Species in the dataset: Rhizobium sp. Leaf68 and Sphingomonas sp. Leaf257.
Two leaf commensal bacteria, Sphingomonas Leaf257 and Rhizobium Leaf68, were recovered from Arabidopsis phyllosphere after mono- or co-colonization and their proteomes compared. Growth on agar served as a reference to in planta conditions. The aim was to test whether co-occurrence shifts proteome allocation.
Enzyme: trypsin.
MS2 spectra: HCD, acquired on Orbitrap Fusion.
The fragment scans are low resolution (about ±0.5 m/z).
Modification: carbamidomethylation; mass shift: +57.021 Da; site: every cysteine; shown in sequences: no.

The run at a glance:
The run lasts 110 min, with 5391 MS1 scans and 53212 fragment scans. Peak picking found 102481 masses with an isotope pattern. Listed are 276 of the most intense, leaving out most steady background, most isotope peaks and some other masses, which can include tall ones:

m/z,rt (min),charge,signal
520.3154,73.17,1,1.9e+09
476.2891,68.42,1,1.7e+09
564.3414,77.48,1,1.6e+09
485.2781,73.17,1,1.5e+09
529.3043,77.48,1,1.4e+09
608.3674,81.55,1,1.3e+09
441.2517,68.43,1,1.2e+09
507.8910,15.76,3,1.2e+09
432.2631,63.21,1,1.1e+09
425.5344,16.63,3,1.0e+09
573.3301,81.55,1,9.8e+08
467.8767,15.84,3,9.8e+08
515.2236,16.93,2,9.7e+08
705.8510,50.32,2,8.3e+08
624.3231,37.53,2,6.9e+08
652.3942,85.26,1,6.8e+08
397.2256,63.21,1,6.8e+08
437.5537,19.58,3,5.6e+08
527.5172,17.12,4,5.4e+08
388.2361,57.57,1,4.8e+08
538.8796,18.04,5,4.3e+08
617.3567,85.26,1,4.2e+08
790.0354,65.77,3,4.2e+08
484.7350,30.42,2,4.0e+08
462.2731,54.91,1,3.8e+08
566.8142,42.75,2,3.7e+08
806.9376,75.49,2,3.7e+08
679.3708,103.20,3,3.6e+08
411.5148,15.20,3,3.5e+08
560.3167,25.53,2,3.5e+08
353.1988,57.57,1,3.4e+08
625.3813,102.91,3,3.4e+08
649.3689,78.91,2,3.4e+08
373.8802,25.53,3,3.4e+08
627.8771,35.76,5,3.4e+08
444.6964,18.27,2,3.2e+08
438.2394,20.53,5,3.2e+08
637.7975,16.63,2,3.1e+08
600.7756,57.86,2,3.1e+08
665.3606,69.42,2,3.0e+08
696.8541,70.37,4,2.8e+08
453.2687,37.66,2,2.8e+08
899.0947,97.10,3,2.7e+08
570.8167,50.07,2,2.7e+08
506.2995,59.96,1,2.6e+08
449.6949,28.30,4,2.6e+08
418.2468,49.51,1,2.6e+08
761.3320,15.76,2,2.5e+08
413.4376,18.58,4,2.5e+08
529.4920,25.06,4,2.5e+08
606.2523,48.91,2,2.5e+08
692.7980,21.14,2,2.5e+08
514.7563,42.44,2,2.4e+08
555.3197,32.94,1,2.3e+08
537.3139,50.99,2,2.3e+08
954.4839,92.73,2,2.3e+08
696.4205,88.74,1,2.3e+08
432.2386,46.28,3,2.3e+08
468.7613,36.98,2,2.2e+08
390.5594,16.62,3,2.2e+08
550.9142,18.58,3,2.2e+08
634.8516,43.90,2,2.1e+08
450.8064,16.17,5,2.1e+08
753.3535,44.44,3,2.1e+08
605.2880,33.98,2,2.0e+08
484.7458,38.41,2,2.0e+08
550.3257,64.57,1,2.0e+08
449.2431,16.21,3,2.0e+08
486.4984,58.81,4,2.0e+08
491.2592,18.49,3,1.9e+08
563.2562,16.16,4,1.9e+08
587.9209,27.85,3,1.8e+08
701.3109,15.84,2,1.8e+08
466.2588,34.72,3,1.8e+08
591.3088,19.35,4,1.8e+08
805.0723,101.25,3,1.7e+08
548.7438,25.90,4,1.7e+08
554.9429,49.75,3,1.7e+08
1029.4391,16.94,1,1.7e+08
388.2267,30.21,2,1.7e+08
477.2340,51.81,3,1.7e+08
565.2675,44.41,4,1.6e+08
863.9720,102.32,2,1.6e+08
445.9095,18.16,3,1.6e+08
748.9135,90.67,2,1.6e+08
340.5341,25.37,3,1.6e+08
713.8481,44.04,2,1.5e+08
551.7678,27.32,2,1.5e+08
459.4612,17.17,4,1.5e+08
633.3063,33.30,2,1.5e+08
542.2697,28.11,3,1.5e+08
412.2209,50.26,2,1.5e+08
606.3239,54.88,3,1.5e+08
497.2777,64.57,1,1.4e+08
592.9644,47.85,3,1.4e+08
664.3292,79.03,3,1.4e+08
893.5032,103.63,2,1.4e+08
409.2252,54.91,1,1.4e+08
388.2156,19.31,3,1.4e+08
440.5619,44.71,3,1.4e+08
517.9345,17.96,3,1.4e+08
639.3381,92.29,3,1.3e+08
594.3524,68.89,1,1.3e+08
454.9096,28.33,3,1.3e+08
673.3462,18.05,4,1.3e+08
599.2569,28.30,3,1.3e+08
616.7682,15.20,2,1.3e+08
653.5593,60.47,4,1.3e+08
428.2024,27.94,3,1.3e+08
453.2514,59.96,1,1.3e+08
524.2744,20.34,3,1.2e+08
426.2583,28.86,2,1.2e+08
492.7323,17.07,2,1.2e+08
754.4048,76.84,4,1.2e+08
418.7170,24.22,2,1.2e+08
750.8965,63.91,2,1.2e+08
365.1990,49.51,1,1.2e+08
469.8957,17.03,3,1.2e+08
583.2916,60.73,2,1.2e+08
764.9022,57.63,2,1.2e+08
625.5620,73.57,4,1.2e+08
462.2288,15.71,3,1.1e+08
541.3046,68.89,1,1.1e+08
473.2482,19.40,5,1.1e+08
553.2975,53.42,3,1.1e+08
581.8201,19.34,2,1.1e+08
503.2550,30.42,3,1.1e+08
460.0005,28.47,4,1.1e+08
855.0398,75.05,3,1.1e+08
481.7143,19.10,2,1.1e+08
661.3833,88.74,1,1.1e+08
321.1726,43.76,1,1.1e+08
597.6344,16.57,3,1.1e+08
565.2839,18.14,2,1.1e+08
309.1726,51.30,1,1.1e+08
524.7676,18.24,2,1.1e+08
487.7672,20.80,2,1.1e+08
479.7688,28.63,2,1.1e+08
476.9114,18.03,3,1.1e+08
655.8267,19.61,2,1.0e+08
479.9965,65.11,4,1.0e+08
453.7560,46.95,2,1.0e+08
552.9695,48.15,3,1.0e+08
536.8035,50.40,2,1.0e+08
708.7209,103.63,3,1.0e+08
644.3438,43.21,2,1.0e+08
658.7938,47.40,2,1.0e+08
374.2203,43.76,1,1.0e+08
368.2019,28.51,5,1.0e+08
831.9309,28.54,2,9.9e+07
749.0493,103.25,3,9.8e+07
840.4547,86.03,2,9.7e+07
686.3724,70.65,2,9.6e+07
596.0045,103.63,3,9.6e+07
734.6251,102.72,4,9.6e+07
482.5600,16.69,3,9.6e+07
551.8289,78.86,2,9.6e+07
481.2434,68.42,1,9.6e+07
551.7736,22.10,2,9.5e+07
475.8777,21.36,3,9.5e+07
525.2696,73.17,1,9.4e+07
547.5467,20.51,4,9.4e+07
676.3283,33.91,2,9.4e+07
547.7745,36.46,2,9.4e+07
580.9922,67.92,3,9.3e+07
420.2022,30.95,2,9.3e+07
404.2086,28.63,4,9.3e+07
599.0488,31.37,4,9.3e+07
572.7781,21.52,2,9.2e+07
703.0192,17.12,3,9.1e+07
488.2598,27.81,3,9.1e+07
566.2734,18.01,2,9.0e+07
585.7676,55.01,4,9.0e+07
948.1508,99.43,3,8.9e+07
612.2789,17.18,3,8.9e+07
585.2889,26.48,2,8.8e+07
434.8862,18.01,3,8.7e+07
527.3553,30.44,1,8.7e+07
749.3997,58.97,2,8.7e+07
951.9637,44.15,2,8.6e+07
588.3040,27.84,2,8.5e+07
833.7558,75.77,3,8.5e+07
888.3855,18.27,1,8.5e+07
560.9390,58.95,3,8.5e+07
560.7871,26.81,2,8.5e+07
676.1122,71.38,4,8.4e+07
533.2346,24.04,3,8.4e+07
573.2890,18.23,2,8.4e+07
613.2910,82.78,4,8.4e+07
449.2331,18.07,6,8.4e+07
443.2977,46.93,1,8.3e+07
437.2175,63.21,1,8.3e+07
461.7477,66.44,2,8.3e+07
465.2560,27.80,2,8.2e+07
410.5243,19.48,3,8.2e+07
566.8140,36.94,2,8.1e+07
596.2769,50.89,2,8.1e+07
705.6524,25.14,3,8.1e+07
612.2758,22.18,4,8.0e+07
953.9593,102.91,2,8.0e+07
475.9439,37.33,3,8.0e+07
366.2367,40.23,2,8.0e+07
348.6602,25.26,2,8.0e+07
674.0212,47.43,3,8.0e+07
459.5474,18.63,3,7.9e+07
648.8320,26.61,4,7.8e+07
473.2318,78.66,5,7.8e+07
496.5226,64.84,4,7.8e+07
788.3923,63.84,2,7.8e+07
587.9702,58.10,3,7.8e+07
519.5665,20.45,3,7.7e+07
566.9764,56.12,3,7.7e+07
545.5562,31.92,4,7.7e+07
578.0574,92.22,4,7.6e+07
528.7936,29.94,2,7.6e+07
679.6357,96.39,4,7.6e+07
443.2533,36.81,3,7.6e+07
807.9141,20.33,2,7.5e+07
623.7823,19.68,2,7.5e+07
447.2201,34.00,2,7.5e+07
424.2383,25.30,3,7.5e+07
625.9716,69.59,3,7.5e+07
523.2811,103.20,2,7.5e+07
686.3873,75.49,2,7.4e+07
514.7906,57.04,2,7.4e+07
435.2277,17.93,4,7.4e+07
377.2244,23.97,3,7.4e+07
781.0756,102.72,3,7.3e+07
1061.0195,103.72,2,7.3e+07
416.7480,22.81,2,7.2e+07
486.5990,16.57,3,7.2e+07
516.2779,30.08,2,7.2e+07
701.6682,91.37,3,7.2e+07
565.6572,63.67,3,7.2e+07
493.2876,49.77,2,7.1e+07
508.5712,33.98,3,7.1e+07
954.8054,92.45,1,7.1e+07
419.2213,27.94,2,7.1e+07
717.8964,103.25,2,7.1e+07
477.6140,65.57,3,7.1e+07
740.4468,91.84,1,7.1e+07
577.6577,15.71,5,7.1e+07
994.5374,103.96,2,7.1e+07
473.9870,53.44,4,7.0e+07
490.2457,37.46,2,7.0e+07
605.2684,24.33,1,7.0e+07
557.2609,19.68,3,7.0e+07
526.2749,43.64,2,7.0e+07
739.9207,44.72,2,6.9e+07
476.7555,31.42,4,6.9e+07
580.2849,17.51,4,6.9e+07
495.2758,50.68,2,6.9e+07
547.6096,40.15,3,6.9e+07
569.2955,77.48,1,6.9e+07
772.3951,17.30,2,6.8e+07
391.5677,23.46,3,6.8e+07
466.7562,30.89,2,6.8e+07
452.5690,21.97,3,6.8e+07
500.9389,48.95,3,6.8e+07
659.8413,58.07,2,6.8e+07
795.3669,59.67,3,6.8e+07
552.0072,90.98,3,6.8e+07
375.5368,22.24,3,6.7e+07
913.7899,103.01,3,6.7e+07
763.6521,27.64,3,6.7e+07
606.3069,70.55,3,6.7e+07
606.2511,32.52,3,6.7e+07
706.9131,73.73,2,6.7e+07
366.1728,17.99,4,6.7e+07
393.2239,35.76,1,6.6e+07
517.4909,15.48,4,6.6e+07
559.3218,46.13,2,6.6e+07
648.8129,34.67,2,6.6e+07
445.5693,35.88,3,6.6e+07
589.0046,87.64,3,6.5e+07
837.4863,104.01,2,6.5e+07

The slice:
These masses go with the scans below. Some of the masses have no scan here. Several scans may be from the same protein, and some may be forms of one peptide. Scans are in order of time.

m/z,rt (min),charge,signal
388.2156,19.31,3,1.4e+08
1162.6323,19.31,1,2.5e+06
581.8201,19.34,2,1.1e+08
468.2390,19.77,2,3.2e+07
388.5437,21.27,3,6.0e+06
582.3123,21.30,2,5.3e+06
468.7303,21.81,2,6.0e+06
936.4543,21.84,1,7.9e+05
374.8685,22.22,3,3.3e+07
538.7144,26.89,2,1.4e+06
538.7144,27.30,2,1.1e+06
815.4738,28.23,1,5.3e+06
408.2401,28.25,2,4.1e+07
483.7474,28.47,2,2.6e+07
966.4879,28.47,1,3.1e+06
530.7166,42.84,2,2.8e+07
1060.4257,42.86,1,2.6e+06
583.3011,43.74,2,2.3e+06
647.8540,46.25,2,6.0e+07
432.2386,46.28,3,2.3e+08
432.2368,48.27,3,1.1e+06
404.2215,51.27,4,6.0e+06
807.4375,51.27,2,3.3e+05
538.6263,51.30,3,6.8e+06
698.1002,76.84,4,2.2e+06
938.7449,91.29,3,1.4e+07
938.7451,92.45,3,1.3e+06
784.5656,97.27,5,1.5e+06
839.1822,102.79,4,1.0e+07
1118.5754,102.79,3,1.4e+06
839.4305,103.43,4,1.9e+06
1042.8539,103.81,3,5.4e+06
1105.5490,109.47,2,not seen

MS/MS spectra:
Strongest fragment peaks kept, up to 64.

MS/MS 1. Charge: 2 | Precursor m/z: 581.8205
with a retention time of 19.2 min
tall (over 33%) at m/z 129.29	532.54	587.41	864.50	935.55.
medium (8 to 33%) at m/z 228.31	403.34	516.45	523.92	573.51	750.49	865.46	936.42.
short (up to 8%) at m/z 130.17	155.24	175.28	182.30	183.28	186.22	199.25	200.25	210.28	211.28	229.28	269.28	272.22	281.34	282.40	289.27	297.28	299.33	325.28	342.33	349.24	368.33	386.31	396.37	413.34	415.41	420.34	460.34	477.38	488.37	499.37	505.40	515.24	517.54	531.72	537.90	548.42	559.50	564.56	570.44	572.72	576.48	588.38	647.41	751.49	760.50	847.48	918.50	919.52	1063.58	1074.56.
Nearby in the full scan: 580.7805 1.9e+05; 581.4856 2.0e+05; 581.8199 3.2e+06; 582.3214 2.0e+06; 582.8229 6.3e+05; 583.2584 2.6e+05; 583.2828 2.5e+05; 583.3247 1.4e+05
Hits:
* VKANYALNNR	very strong, 99%
Protein: OmpA family protein (N4G62_03365, A0ABU5LM94, Sphingomonas sanguinis)
Identified fragments: 175.28 (y1), 210.28 (b2-H2O), 211.28 (b2-NH3), 228.31 (b2), 281.34 (b3-H2O), 289.27 (y2), 299.33 (b3), 396.37 (b4-NH3), 403.34 (y3), 413.34 (b4), 516.45 (y4), 517.54 (y4 isotope), 532.54 (y9^2+), 548.42 (a5), 559.50 (b5-NH3), 576.48 (b5), 587.41 (y5), 588.38 (y5 isotope), 647.41 (b6), 750.49 (y6), 751.49 (y6 isotope), 760.50 (b7), 847.48 (y7-NH3), 864.50 (y7), 865.46 (y7 isotope), 918.50 (y8-NH3), 919.52 (y8-NH3 isotope), 935.55 (y8), 936.42 (y8 isotope)

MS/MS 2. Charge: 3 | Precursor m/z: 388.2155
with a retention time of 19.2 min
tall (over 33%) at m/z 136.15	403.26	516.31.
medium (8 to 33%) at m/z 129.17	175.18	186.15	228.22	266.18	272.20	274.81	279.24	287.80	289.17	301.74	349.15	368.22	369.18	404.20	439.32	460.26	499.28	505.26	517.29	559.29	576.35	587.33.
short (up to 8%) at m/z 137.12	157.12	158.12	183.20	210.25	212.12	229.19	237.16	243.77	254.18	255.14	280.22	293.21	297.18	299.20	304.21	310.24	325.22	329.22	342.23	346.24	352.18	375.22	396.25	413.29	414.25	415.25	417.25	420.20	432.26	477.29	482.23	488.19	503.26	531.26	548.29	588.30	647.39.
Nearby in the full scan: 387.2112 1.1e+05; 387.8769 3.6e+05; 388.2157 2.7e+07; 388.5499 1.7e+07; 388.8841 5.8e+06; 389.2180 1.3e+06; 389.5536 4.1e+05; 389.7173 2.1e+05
The same neutral mass as scan 1, at another charge and at about the same time. The peaks in common include that scan's b4, b5, b6, y1, y2, y3, y4 and y5.
Hits:
* VKANYALNNR	very strong, 99%
Protein: OmpA family protein (N4G62_03365, A0ABU5LM94, Sphingomonas sanguinis)
Identified fragments: 136.15 (immonium Y), 157.12 (y1-H2O), 175.18 (y1), 228.22 (b2), 272.20 (y2-NH3), 289.17 (y2), 299.20 (b3), 396.25 (b4-NH3), 403.26 (y3), 404.20 (y3 isotope), 413.29 (b4), 499.28 (y4-NH3), 516.31 (y4), 517.29 (y4 isotope), 576.35 (b5), 587.33 (y5), 588.30 (y5 isotope), 647.39 (b6)

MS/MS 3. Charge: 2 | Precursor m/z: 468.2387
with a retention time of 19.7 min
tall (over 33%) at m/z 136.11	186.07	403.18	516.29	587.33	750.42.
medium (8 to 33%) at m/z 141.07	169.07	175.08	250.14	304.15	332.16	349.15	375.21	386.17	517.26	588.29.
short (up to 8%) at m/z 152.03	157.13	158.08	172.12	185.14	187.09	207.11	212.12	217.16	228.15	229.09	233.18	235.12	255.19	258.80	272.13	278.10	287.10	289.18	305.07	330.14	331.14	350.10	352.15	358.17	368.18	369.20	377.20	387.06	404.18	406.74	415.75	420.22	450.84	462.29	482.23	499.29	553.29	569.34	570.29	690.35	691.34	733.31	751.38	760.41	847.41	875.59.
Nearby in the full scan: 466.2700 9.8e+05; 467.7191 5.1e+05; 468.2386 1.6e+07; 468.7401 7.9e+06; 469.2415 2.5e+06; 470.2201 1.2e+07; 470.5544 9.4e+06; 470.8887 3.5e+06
Against scan 2, the neutral mass is about 227.16 Da lighter. The peaks in common include scan 2's y1, y2, y3, y4 and y5. Shifted by that mass: that scan's b4 to 186.07 (b2 here), b5 to 349.15 (b3 here), b6 to 420.22 (b4 here).
Hits:
* ANYALNNR	very strong, 99%
Protein: OmpA family protein (N4G62_03365, A0ABU5LM94, Sphingomonas sanguinis)
Identified fragments: 136.11 (immonium Y), 157.13 (y1-H2O), 169.07 (b2-NH3), 175.08 (y1), 186.07 (b2), 272.13 (y2-NH3), 289.18 (y2), 332.16 (b3-NH3), 349.15 (b3), 350.10 (b3 isotope), 386.17 (y3-NH3), 387.06 (y3-NH3 isotope), 403.18 (y3), 404.18 (y3 isotope), 420.22 (b4), 499.29 (y4-NH3), 516.29 (y4), 517.26 (y4 isotope), 570.29 (y5-NH3), 587.33 (y5), 588.29 (y5 isotope), 750.42 (y6), 751.38 (y6 isotope)

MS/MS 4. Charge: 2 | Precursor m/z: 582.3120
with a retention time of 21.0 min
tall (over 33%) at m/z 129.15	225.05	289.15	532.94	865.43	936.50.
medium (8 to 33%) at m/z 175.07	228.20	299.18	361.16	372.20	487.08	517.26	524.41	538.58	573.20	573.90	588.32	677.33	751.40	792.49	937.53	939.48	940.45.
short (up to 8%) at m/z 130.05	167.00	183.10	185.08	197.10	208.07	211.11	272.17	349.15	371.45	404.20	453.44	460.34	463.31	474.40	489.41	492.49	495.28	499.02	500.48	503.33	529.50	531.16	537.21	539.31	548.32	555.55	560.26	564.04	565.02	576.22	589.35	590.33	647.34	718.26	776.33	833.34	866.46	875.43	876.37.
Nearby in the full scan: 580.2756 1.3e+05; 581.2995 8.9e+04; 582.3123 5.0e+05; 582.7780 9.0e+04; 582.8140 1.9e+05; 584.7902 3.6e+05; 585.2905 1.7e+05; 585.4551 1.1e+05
Compared with scan 1, the neutral mass is about 0.98 Da heavier. Shared peaks include scan 1's b2, b3, b5, b6, y1, y2 and y9^2+.
Hits:
* VKANYALN[Deamidated]NR	very strong, 99%
Protein: OmpA family protein (N4G62_03365, A0ABU5LM94, Sphingomonas sanguinis)
Identified fragments: 175.07 (y1), 211.11 (b2-NH3), 228.20 (b2), 272.17 (y2-NH3), 289.15 (y2), 299.18 (b3), 404.20 (y3), 517.26 (y4), 532.94 (y9^2+), 548.32 (a5), 573.20 (p-H2O^2+), 576.22 (b5), 588.32 (y5), 589.35 (y5 isotope), 647.34 (b6), 751.40 (y6), 865.43 (y7), 866.46 (y7 isotope), 875.43 (b8), 876.37 (b8 isotope), 936.50 (y8), 937.53 (y8 isotope)

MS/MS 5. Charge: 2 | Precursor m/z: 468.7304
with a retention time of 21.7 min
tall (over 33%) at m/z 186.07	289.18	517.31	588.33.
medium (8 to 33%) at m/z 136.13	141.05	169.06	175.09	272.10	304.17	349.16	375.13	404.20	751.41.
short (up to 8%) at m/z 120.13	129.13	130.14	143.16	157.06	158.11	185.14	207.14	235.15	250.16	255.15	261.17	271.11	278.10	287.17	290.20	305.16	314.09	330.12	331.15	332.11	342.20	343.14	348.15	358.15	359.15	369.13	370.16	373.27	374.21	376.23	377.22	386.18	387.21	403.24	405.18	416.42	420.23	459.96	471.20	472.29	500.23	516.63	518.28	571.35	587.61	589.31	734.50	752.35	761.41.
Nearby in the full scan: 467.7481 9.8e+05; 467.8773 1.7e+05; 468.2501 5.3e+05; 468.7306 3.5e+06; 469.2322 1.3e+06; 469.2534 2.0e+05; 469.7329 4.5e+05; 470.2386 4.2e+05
Compared with scan 3, the neutral mass is about 0.98 Da heavier. Recurring here: that scan's b2, b3, b4, y1 and y2.
Hits:
* ANYALN[Deamidated]NR	strong, 95%
Protein: OmpA family protein (N4G62_03365, A0ABU5LM94, Sphingomonas sanguinis)
Identified fragments: 136.13 (immonium Y), 157.06 (y1-H2O), 169.06 (b2-NH3), 175.09 (y1), 186.07 (b2), 272.10 (y2-NH3), 289.18 (y2), 332.11 (b3-NH3), 349.16 (b3), 387.21 (y3-NH3), 403.24 (b4-NH3), 404.20 (y3), 405.18 (y3 isotope), 420.23 (b4), 500.23 (y4-NH3), 517.31 (y4), 518.28 (y4 isotope), 571.35 (y5-NH3), 588.33 (y5), 589.31 (y5 isotope), 751.41 (y6), 752.35 (y6 isotope)

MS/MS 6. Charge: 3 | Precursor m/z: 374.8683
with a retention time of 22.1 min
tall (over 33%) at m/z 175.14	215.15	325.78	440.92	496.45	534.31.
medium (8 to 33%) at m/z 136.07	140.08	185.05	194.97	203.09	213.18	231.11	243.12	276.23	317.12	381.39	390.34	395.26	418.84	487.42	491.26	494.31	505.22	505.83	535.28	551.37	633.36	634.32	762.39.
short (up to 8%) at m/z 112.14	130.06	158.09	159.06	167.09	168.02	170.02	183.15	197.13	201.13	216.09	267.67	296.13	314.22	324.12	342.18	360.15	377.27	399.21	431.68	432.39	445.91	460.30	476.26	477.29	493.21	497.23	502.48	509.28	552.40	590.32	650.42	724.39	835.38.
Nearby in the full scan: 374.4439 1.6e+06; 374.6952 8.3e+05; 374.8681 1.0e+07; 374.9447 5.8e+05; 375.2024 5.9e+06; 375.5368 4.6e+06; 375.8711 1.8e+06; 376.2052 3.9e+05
Hits:
* LETEVGYRR	very strong, 98%
Protein: OmpA family protein (N4G62_03365, A0ABU5LM94, Sphingomonas sanguinis)
Identified fragments: 136.07 (immonium Y), 158.09 (y1-NH3), 175.14 (y1), 215.15 (a2), 243.12 (b2), 276.23 (y4^2+), 314.22 (y2-NH3), 325.78 (y5^2+), 381.39 (y6-H2O^2+), 390.34 (y6^2+), 440.92 (y7^2+), 476.26 (y3-H2O), 477.29 (y3-NH3), 494.31 (y3), 496.45 (y8-H2O^2+), 505.22 (y8^2+), 551.37 (y4), 552.40 (y4 isotope), 633.36 (y5-NH3), 634.32 (y5-NH3 isotope), 650.42 (y5), 762.39 (y6-NH3)

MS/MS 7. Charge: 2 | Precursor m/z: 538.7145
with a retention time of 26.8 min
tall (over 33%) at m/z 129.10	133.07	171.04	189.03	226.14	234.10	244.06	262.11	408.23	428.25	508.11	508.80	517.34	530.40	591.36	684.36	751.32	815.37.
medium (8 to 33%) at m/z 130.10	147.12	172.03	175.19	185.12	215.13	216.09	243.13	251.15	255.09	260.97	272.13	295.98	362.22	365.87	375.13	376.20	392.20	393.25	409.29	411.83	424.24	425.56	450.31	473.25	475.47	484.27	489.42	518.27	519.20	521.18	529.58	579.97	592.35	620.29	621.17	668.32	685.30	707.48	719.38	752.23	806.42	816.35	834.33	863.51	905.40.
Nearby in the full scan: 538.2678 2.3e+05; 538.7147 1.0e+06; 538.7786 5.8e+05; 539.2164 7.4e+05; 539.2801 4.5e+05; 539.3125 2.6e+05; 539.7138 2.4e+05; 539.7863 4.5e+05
Hits:
* CTMFEM[Oxidation]NK	strong, 90%
* CTM[Oxidation]FEMNK	very weak, 5%
Localization is not certain.
Protein: DM2 domain-containing protein (HKX05_07450, A0A147JBK9, Sphingomonas sanguinis)
Identified fragments for the first candidate: 129.10 (y1-H2O), 133.07 (a1), 147.12 (y1), 234.10 (a2), 243.13 (y2-H2O), 244.06 (b2-H2O), 262.11 (b2), 375.13 (b3-H2O), 408.23 (y3), 409.29 (y3 isotope), 684.36 (y5), 685.30 (y5 isotope), 815.37 (y6)

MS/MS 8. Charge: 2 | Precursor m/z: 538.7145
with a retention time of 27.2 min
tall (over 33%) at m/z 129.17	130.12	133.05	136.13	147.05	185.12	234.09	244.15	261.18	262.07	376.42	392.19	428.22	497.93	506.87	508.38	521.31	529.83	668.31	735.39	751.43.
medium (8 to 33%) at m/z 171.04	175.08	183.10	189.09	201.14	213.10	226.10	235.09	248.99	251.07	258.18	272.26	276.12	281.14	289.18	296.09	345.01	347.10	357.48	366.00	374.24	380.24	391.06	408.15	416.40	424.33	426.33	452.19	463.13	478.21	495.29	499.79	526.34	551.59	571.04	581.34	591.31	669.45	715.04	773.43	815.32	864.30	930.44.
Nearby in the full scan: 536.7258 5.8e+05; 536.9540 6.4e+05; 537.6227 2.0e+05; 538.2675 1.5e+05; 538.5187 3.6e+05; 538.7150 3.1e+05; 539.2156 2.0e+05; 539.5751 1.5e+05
Same precursor as scan 7 and at about the same time. A modification may sit on another residue here, which would move the fragments between the two sites. The peaks in common include that scan's b2, y1 and y6.
Hits:
* CTM[Oxidation]FEMNK	very strong, 99%
Protein: DM2 domain-containing protein (HKX05_07450, A0A147JBK9, Sphingomonas sanguinis)
Identified fragments: 129.17 (y1-H2O), 133.05 (a1), 147.05 (y1), 234.09 (a2), 244.15 (b2-H2O or y2-NH3), 261.18 (y2), 262.07 (b2), 374.24 (y3-H2O), 391.06 (b3-H2O), 392.19 (y3), 408.15 (y6^2+), 521.31 (y4), 529.83 (p-H2O^2+), 668.31 (y5), 669.45 (y5 isotope), 815.32 (y6), 930.44 (b7)

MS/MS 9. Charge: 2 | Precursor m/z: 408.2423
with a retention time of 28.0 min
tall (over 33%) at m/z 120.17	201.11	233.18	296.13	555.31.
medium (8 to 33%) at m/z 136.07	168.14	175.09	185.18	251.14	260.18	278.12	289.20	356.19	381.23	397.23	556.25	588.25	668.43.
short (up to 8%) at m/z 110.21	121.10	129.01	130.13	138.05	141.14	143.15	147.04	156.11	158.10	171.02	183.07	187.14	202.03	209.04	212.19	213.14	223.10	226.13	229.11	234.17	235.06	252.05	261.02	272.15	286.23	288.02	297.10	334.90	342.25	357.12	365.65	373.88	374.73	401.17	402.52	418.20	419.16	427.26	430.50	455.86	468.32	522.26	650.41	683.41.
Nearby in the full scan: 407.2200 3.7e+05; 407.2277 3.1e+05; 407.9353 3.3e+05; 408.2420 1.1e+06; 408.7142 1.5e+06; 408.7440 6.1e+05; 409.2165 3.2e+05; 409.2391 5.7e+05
Hits:
* FISAHLK	very strong, 98%
Protein: DM2 domain-containing protein (HKX05_07450, A0A147JBK9, Sphingomonas sanguinis)
Identified fragments: 147.04 (y1), 233.18 (a2), 260.18 (y2), 278.12 (y5^2+), 397.23 (y3), 401.17 (b4-H2O), 468.32 (y4), 555.31 (y5), 650.41 (y6-H2O), 668.43 (y6)

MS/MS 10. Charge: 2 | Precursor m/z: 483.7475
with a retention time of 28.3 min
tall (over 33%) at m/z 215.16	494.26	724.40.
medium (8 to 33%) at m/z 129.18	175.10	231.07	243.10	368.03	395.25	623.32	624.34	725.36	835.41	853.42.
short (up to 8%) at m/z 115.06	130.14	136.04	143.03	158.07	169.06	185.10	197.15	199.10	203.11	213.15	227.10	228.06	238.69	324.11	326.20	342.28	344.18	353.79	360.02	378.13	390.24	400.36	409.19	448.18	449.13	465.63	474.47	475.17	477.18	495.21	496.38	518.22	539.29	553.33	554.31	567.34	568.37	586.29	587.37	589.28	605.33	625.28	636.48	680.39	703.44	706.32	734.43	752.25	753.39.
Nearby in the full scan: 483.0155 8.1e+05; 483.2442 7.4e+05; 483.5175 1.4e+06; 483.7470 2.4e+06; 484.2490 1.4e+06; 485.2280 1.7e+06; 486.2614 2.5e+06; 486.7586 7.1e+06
Relative to scan 6, the neutral mass is about 156.10 Da lighter. Shared peaks include that scan's b2 and y1. Shifted by that mass: that scan's y4 to 395.25 (y3 here), y5 to 494.26 (y4 here).
Hits:
* LETEVGYR	strong, 95%
Protein: OmpA family protein (N4G62_03365, A0ABU5LM94, Sphingomonas sanguinis)
Identified fragments: 136.04 (immonium Y), 158.07 (y1-NH3), 175.10 (y1), 215.16 (a2), 243.10 (b2), 326.20 (b3-H2O), 344.18 (b3), 395.25 (y3), 494.26 (y4), 495.21 (y4 isotope), 605.33 (y5-H2O), 623.32 (y5), 624.34 (y5 isotope), 706.32 (y6-H2O), 724.40 (y6), 725.36 (y6 isotope), 835.41 (y7-H2O), 853.42 (y7)

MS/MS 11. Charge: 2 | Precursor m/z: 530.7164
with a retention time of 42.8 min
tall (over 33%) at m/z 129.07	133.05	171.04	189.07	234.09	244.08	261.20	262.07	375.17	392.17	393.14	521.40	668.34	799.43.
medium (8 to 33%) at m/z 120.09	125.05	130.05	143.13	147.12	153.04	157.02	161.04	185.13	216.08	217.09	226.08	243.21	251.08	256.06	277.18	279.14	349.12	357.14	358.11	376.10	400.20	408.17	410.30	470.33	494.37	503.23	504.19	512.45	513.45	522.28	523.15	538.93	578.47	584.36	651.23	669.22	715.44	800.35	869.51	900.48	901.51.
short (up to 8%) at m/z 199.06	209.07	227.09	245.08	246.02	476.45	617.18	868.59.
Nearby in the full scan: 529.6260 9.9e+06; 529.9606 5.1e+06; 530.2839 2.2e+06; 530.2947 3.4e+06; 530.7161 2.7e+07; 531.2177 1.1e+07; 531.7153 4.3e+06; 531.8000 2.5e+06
Relative to scan 7, the neutral mass is about 16.00 Da lighter. Recurring here: that scan's y1. Shifted by that mass: that scan's y3 to 392.17, y5 to 668.34, y6 to 799.43.
Hits:
* CTMFEMNK	very strong, 99%
Protein: DM2 domain-containing protein (HKX05_07450, A0A147JBK9, Sphingomonas sanguinis)
Identified fragments: 120.09 (immonium F), 129.07 (y1-H2O), 133.05 (a1), 147.12 (y1), 234.09 (a2), 243.21 (y2-H2O), 244.08 (b2-H2O), 261.20 (y2), 375.17 (b3-H2O), 376.10 (b3-H2O isotope), 392.17 (y3), 400.20 (y6^2+), 503.23 (y4-H2O), 521.40 (y4), 522.28 (y4 isotope), 651.23 (b5-H2O), 668.34 (y5), 799.43 (y6), 900.48 (y7), 901.51 (y7 isotope)

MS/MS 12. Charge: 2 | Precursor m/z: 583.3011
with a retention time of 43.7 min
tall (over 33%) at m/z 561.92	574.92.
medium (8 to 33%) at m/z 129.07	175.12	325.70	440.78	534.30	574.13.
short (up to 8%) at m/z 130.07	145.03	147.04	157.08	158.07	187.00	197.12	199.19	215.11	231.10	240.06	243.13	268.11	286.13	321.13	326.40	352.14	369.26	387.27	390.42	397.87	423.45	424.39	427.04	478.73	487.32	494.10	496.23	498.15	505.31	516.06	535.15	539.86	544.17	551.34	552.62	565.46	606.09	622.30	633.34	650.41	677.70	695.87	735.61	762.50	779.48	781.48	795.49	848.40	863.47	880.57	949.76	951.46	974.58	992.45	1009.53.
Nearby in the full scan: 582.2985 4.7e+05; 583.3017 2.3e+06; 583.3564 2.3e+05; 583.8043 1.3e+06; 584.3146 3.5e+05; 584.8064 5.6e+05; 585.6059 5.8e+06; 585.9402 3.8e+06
Relative to scan 6, the neutral mass is about 43.00 Da heavier. Shared peaks include that scan's y1, y4, y5, y5^2+, y7^2+ and y8^2+. Moved by the same mass: that scan's b2 to 286.13.
Hits:
* [Carbamyl]-LETEVGYRR	strong, 90%
Protein: OmpA family protein (N4G62_03365, A0ABU5LM94, Sphingomonas sanguinis)
Identified fragments: 129.07 (a1), 175.12 (y1), 268.11 (b2-H2O), 286.13 (b2), 325.70 (y5^2+), 369.26 (b3-H2O), 387.27 (b3), 440.78 (y7^2+), 498.15 (b4-H2O), 505.31 (y8^2+), 534.30 (y4-NH3), 535.15 (y4-NH3 isotope), 551.34 (y4), 574.13 (p-H2O^2+), 633.34 (y5-NH3), 650.41 (y5), 779.48 (y6), 863.47 (y7-NH3), 992.45 (y8-NH3), 1009.53 (y8)

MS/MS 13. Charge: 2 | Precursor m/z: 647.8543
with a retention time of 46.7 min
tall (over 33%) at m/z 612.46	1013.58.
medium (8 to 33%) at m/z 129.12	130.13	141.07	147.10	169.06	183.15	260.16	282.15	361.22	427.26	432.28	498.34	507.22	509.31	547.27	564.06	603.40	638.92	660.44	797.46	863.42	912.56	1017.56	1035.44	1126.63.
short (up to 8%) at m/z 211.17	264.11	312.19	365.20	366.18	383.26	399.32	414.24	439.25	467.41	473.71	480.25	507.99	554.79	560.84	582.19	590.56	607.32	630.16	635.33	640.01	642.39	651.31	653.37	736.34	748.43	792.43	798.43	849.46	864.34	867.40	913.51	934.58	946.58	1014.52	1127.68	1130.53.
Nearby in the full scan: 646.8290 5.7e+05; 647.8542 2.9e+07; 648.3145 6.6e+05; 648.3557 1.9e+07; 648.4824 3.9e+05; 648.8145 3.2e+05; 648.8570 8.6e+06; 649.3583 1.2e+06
Hits:
* APLTDHIDATLK	very strong, 99%
Protein: OmpA family protein (N4G62_03365, A0ABU5LM94, Sphingomonas sanguinis)
Identified fragments: 129.12 (y1-H2O), 141.07 (a2), 147.10 (y1), 169.06 (b2), 260.16 (y2), 264.11 (b3-H2O), 282.15 (b3), 361.22 (y3), 365.20 (b4-H2O), 383.26 (b4), 399.32 (y7^2+), 414.24 (y4-H2O), 432.28 (y4), 480.25 (b5-H2O), 498.34 (b5), 507.22 (y9^2+), 547.27 (y5), 564.06 (y10^2+), 603.40 (y11-H2O^2+), 607.32 (a6), 612.46 (y11^2+), 635.33 (b6), 638.92 (p-H2O^2+), 642.39 (y6-H2O), 660.44 (y6), 748.43 (b7), 797.46 (y7), 798.43 (y7 isotope), 863.42 (b8), 864.34 (b8 isotope), 912.56 (y8), 913.51 (y8 isotope), 934.58 (b9), 1013.58 (y9), 1014.52 (y9 isotope), 1017.56 (b10-H2O), 1035.44 (b10), 1126.63 (y10), 1127.68 (y10 isotope), 1130.53 (b11-H2O)

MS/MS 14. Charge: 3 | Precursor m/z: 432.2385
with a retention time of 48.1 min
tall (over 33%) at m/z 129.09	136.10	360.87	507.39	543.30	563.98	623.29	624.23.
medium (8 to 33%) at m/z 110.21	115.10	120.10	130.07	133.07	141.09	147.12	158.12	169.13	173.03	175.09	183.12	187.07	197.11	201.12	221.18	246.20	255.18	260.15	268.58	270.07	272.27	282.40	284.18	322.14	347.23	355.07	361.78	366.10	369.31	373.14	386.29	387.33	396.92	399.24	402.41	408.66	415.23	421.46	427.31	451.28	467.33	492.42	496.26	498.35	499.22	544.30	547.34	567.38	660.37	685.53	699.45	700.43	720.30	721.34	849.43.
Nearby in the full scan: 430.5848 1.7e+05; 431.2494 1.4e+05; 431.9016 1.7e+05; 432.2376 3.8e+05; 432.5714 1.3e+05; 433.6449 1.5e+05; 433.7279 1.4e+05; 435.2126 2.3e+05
Same neutral mass as scan 13, in a different charge state. The peaks in common include that scan's b2, y1, y2, y5, y6, y7^2+, y9^2+ and y10^2+.
Hits:
* APLTDHIDATLK	very strong, 99%
Protein: OmpA family protein (N4G62_03365, A0ABU5LM94, Sphingomonas sanguinis)
Identified fragments: 110.21 (immonium H), 129.09 (y1-H2O), 141.09 (a2), 147.12 (y1), 169.13 (b2), 260.15 (y2), 399.24 (y7^2+), 415.23 (y4-NH3), 498.35 (b5 or y9-H2O^2+), 507.39 (y9^2+), 547.34 (y5), 563.98 (y10^2+), 660.37 (y6)

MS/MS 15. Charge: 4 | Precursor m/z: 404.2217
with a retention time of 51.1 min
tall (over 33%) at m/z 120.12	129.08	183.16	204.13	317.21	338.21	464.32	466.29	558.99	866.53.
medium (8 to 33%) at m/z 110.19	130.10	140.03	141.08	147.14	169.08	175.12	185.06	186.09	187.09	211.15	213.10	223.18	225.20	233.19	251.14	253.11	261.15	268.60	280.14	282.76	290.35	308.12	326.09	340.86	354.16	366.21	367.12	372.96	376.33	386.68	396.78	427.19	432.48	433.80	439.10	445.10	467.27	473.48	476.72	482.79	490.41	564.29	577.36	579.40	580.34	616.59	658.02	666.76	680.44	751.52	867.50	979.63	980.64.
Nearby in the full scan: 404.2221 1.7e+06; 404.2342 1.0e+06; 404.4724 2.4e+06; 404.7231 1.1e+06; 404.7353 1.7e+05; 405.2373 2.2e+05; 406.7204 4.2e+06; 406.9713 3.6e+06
Against scan 13, the neutral mass is about 319.16 Da heavier. Shared peaks include that scan's b2. Shifted by that mass: scan 13's y1 to 466.29 (y3 here), y2 to 579.40 (y4 here), y3 to 680.44 (y5 here), y4 to 751.52 (y6 here), y5 to 866.53 (y7 here).
Hits:
* APLTDHIDATLKYR	very strong, 99%
Protein: OmpA family protein (N4G62_03365, A0ABU5LM94, Sphingomonas sanguinis)
Identified fragments: 110.19 (immonium H), 169.08 (b2), 175.12 (y1), 290.35 (y4^2+), 338.21 (y2), 340.86 (y5^2+), 376.33 (y6^2+), 432.48 (b8^2+), 433.80 (y7^2+), 466.29 (y3), 467.27 (y3 isotope), 490.41 (y8^2+), 558.99 (y9^2+), 579.40 (y4), 580.34 (y4 isotope), 616.59 (y10^2+), 680.44 (y5), 751.52 (y6), 866.53 (y7), 867.50 (y7 isotope), 979.63 (y8), 980.64 (y8 isotope)

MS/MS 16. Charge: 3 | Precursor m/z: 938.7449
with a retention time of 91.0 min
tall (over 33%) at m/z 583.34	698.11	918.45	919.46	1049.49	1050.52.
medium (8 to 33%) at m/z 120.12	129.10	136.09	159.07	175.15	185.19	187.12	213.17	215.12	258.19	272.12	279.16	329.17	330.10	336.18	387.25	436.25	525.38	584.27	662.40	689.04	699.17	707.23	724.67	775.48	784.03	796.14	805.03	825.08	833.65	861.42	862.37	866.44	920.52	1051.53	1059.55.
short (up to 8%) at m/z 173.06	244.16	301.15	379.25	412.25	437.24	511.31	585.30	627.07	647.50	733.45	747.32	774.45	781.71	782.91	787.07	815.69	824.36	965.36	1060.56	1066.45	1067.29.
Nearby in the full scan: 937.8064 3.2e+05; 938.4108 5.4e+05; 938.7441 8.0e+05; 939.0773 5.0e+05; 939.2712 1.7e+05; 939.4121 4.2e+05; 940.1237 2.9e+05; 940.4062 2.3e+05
Hits:
* TGTATVNHDYGYDVDGVMGYDFGGFR	strong, 90%
Protein: a variant or close relative of OmpA family protein (N4G62_03365, A0ABU5LM94, Sphingomonas sanguinis)
Identified fragments: 120.12 (immonium F), 136.09 (immonium Y), 159.07 (b2), 175.15 (y1), 379.25 (y3), 436.25 (y4), 437.24 (y4 isotope), 525.38 (y9^2+), 583.34 (y5), 584.27 (y5 isotope), 698.11 (b13^2+), 825.08 (b16-H2O^2+), 861.42 (y7), 862.37 (y7 isotope), 918.45 (y8), 919.46 (y8 isotope), 1049.49 (y9), 1050.52 (y9 isotope)

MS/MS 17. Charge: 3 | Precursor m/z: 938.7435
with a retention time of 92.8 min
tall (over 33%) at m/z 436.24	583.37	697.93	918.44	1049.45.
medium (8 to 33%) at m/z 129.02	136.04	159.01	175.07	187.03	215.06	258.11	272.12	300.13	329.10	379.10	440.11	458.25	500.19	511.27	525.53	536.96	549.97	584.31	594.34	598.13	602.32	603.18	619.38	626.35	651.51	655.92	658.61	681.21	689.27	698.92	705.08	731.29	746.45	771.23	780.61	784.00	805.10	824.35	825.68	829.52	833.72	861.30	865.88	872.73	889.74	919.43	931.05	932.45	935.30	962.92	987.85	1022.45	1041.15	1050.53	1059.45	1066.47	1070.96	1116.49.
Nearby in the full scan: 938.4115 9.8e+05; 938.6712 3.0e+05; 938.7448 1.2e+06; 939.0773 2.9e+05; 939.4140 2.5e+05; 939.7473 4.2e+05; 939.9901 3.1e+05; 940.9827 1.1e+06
Same precursor as scan 16, but 2 min later. The peaks in common include that scan's b13^2+, y1, y3, y4, y5, y7, y8 and y9.
Hits:
* TGTATVNHDYGYDVDGVMGYDFGGFR	strong, 90%
Protein: a variant or close relative of OmpA family protein (N4G62_03365, A0ABU5LM94, Sphingomonas sanguinis)
Identified fragments: 136.04 (immonium Y), 159.01 (b2), 175.07 (y1), 379.10 (y3), 436.24 (y4), 583.37 (y5), 584.31 (y5 isotope), 689.27 (b13-H2O^2+), 697.93 (b13^2+), 861.30 (y7), 918.44 (y8), 919.43 (y8 isotope), 1049.45 (y9), 1050.53 (y9 isotope), 1116.49 (b21^2+)

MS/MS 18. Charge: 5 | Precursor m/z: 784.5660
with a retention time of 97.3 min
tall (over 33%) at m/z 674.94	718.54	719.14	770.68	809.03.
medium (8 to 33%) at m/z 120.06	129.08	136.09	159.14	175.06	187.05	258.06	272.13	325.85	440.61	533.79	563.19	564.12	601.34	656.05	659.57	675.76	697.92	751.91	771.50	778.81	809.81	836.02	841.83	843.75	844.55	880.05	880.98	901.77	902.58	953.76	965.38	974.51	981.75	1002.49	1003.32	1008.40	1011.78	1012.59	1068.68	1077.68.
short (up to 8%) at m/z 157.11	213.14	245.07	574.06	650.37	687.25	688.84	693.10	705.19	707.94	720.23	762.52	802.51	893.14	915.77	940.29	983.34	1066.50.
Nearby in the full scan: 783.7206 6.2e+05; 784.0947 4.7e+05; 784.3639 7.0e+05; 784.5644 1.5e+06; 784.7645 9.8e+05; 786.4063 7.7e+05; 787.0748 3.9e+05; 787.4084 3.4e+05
Hits:
* TGTATVNHDYGYDVDGVMGYDFGGFRLETEVGYRR with an M+1 precursor	strong, 90%
Protein: a variant or close relative of OmpA family protein (N4G62_03365, A0ABU5LM94, Sphingomonas sanguinis)
Identified fragments: 120.06 (immonium F), 136.09 (immonium Y), 159.14 (b2), 175.06 (y1), 325.85 (y5^2+), 650.37 (y5), 674.94 (y17^3+), 718.54 (y18^3+), 762.52 (y6-NH3), 770.68 (y20^3+ or y13^2+), 809.03 (y21^3+), 953.76 (y25^3+), 1011.78 (y17^2+)

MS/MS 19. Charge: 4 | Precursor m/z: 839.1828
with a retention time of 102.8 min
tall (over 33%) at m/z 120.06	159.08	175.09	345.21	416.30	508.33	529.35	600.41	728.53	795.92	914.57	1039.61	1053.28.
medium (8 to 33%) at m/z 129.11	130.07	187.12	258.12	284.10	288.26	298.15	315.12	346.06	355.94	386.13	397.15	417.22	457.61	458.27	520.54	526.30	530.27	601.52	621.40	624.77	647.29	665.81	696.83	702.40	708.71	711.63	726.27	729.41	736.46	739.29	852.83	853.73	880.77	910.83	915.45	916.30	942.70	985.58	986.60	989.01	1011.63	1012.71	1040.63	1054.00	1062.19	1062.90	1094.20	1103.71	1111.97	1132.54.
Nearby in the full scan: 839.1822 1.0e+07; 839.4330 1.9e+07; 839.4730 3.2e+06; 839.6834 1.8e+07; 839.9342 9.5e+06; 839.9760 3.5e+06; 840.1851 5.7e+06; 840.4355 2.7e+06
Hits:
* VKANYALNNRADFLNDSDTVFAWQALAGIR	very strong, 99%
Protein: OmpA family protein (N4G62_03365, A0ABU5LM94, Sphingomonas sanguinis)
Identified fragments: 120.06 (immonium F), 159.08 (immonium W), 175.09 (y1), 288.26 (y2), 345.21 (y3), 416.30 (y4), 417.22 (y4 isotope), 529.35 (y5), 530.27 (y5 isotope), 600.41 (y6), 601.52 (y6 isotope), 647.29 (b6), 665.81 (b12^2+), 708.71 (b19^3+), 728.53 (y7), 729.41 (y7 isotope), 795.92 (b14^2+), 852.83 (b15^2+), 910.83 (b16^2+), 914.57 (y8), 915.45 (y8 isotope), 942.70 (b25^3+), 985.58 (y9), 986.60 (y9 isotope), 1011.63 (b18^2+), 1053.28 (b19-H2O^2+), 1062.19 (b19^2+), 1132.54 (y10)

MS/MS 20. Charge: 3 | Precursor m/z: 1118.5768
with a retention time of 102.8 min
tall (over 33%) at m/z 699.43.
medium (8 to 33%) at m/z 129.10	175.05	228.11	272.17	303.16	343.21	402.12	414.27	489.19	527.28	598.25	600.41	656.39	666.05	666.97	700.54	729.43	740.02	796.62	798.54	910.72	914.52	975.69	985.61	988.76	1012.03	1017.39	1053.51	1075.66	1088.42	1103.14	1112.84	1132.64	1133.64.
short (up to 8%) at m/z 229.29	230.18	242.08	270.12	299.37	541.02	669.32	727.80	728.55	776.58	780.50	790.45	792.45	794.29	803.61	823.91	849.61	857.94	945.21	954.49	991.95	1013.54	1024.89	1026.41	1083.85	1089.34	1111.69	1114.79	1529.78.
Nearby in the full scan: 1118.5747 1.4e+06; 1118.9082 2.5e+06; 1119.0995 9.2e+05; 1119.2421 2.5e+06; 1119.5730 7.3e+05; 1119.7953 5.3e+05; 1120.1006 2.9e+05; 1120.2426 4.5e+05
The same neutral mass as scan 19, in a different charge state and at about the same time. Recurring here: scan 19's b12^2+, b16^2+, y1, y6, y7, y8, y9 and y10.
Hits:
* VKANYALNNRADFLNDSDTVFAWQALAGIR	strong, 90%
Protein: OmpA family protein (N4G62_03365, A0ABU5LM94, Sphingomonas sanguinis)
Identified fragments: 175.05 (y1), 228.11 (b2), 270.12 (y2-H2O), 299.37 (b3), 600.41 (y6), 666.05 (b12^2+), 728.55 (y7), 910.72 (b16^2+), 914.52 (y8), 945.21 (b17-H2O^2+), 985.61 (y9), 1111.69 (b20^2+), 1112.84 (p-H2O^3+), 1132.64 (y10)

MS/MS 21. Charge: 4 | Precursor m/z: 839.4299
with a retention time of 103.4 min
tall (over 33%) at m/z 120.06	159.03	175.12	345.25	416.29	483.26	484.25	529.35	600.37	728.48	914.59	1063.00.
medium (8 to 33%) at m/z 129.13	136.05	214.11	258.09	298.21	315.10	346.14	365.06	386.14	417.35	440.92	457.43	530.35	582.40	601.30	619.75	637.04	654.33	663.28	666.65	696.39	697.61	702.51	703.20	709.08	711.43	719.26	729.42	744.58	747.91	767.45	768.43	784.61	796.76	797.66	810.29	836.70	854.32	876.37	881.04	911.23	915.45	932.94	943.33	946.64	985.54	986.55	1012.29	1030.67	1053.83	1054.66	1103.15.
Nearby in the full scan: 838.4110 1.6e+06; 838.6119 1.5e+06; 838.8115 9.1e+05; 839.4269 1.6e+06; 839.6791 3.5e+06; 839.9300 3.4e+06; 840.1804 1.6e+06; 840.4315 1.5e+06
Hits:
* VKANYALNNR[Deamidated]ADFLNDSDTVFAWQALAGIR	very weak, 25%
* VKAN[Deamidated]YALNNRADFLNDSDTVFAWQALAGIR	very weak, 15%
* VKANYALNNRADFLN[Deamidated]DSDTVFAWQALAGIR	very weak, 10%
* VKANYALN[Deamidated]NRADFLNDSDTVFAWQALAGIR	very weak, 10%
* something unlisted	weak, 40%
Localization is not certain.
Protein: OmpA family protein (N4G62_03365, A0ABU5LM94, Sphingomonas sanguinis), if the peptide is right
Identified fragments for the first candidate: 120.06 (immonium F), 136.05 (immonium Y), 159.03 (immonium W), 175.12 (y1), 345.25 (y3), 416.29 (y4), 417.35 (y4 isotope), 529.35 (y5), 530.35 (y5 isotope), 582.40 (y6-H2O), 600.37 (y6), 601.30 (y6 isotope), 711.43 (y7-NH3), 728.48 (y7), 729.42 (y7 isotope), 911.23 (b16^2+), 914.59 (y8), 915.45 (y8 isotope), 985.54 (y9), 986.55 (y9 isotope), 1012.29 (b18^2+ or y18^2+), 1063.00 (b19^2+), 1103.15 (b20-H2O^2+)

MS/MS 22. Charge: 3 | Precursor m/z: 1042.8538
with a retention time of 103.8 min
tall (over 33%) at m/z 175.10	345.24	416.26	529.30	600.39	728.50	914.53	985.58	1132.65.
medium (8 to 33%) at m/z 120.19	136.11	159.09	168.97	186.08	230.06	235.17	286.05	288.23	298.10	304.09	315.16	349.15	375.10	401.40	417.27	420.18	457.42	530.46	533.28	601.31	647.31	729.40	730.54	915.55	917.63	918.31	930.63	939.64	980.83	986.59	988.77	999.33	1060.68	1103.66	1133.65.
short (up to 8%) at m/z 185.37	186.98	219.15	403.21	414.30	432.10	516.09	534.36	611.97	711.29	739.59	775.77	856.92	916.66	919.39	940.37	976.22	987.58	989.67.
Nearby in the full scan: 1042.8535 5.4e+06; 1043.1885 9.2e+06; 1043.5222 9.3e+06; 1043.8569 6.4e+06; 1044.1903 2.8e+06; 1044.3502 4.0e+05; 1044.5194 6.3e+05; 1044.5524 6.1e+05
Relative to scan 19, this peptide measures about 227.16 Da lighter. Shared peaks include that scan's y3, y4, y5, y6, y7, y8, y9 and y10. Shifted by that mass, divided by the ion's charge: scan 19's b6 to 420.18 (b4 here), b15^2+ to 739.59 (b13^2+ here).
Hits:
* ANYALNNRADFLNDSDTVFAWQALAGIR	very strong, 99%
Protein: OmpA family protein (N4G62_03365, A0ABU5LM94, Sphingomonas sanguinis)
Identified fragments: 120.19 (immonium F), 136.11 (immonium Y), 159.09 (immonium W), 168.97 (b2-NH3), 175.10 (y1), 186.08 (b2), 288.23 (y2), 345.24 (y3), 349.15 (b3), 403.21 (b4-NH3), 416.26 (y4), 417.27 (y4 isotope), 420.18 (b4), 529.30 (y5), 530.46 (y5 isotope), 533.28 (b5), 600.39 (y6), 601.31 (y6 isotope), 647.31 (b6), 728.50 (y7), 729.40 (y7 isotope), 739.59 (b13^2+), 914.53 (y8), 915.55 (y8 isotope), 985.58 (y9), 986.59 (y9 isotope), 1103.66 (b10), 1132.65 (y10), 1133.65 (y10 isotope)

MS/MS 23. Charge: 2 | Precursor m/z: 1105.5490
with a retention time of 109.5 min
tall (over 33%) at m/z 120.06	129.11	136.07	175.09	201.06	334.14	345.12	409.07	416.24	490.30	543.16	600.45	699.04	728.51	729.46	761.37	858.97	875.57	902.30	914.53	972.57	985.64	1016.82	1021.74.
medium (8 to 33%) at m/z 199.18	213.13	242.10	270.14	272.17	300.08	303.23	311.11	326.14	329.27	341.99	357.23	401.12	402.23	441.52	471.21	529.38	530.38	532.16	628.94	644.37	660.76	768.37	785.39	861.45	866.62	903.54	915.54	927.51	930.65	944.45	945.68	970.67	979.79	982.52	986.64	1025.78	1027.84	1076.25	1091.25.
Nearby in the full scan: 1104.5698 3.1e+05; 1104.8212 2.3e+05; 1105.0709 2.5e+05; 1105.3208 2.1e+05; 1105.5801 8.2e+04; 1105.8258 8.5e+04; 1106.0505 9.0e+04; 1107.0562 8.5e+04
Against scan 22, this peptide measures about 916.46 Da lighter. Recurring here: that scan's y1, y3, y4, y5, y6, y7, y8 and y9.
Hits:
* ADFLNDSDTVFAWQALAGIR	very strong, 99%
Protein: OmpA family protein (N4G62_03365, A0ABU5LM94, Sphingomonas sanguinis)
Identified fragments: 120.06 (immonium F), 175.09 (y1), 270.14 (y2-H2O), 334.14 (b3), 345.12 (y3), 416.24 (y4), 529.38 (y5), 600.45 (y6), 728.51 (y7), 914.53 (y8), 915.54 (y8 isotope), 985.64 (y9), 986.64 (y9 isotope)

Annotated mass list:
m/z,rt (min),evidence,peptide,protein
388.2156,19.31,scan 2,VKANYALNNR,OmpA family protein (A0ABU5LM94)
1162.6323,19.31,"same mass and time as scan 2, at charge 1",VKANYALNNR,OmpA family protein (A0ABU5LM94)
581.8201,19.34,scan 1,VKANYALNNR,OmpA family protein (A0ABU5LM94)
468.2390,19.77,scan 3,ANYALNNR,OmpA family protein (A0ABU5LM94)
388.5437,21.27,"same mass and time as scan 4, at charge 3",VKANYALN[Deamidated]NR,OmpA family protein (A0ABU5LM94)
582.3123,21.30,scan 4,VKANYALN[Deamidated]NR,OmpA family protein (A0ABU5LM94)
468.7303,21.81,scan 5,ANYALN[Deamidated]NR,OmpA family protein (A0ABU5LM94)
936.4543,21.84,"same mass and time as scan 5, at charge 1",ANYALN[Deamidated]NR,OmpA family protein (A0ABU5LM94)
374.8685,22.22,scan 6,LETEVGYRR,OmpA family protein (A0ABU5LM94)
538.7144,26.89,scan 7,CTMFEM[Oxidation]NK (site uncertain),DM2 domain-containing protein (A0A147JBK9)
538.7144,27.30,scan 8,CTM[Oxidation]FEMNK,DM2 domain-containing protein (A0A147JBK9)
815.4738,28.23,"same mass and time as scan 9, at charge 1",FISAHLK,DM2 domain-containing protein (A0A147JBK9)
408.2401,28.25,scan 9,FISAHLK,DM2 domain-containing protein (A0A147JBK9)
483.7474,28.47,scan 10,LETEVGYR,OmpA family protein (A0ABU5LM94)
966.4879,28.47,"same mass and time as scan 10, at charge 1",LETEVGYR,OmpA family protein (A0ABU5LM94)
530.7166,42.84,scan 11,CTMFEMNK,DM2 domain-containing protein (A0A147JBK9)
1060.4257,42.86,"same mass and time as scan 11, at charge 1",CTMFEMNK,DM2 domain-containing protein (A0A147JBK9)
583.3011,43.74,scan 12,[Carbamyl]-LETEVGYRR,OmpA family protein (A0ABU5LM94)
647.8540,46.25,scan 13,APLTDHIDATLK,OmpA family protein (A0ABU5LM94)
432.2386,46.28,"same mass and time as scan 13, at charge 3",APLTDHIDATLK,OmpA family protein (A0ABU5LM94)
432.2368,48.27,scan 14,APLTDHIDATLK,OmpA family protein (A0ABU5LM94)
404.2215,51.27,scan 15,APLTDHIDATLKYR,OmpA family protein (A0ABU5LM94)
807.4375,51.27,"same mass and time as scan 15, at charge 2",APLTDHIDATLKYR,OmpA family protein (A0ABU5LM94)
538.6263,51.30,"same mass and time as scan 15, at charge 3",APLTDHIDATLKYR,OmpA family protein (A0ABU5LM94)
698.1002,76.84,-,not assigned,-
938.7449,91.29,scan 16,TGTATVNHDYGYDVDGVMGYDFGGFR,a variant or close relative of OmpA family protein (A0ABU5LM94)
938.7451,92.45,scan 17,TGTATVNHDYGYDVDGVMGYDFGGFR,a variant or close relative of OmpA family protein (A0ABU5LM94)
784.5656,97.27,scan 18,TGTATVNHDYGYDVDGVMGYDFGGFRLETEVGYRR with an M+1 precursor,a variant or close relative of OmpA family protein (A0ABU5LM94)
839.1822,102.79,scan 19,VKANYALNNRADFLNDSDTVFAWQALAGIR,OmpA family protein (A0ABU5LM94)
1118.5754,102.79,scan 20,VKANYALNNRADFLNDSDTVFAWQALAGIR,OmpA family protein (A0ABU5LM94)
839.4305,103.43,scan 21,VKANYALNNR[Deamidated]ADFLNDSDTVFAWQALAGIR (only a guess),"OmpA family protein (A0ABU5LM94), if the peptide is right"
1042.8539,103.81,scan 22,ANYALNNRADFLNDSDTVFAWQALAGIR,OmpA family protein (A0ABU5LM94)
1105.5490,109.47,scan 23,ADFLNDSDTVFAWQALAGIR,OmpA family protein (A0ABU5LM94)

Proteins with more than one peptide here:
- Scans 1, 2, 3, 4, 5, 6, 10, 12, 13, 14, 15, 16, 17, 18, 19, 20, 22 and 23: 11 peptides of OmpA family protein (N4G62_03365, A0ABU5LM94, Sphingomonas sanguinis) or of its close relatives. Scan 21 may belong here too.
- Scans 7, 8, 9 and 11: 2 peptides of DM2 domain-containing protein (HKX05_07450, A0A147JBK9, Sphingomonas sanguinis). These scans cover residues 71-85 of its 86 residues.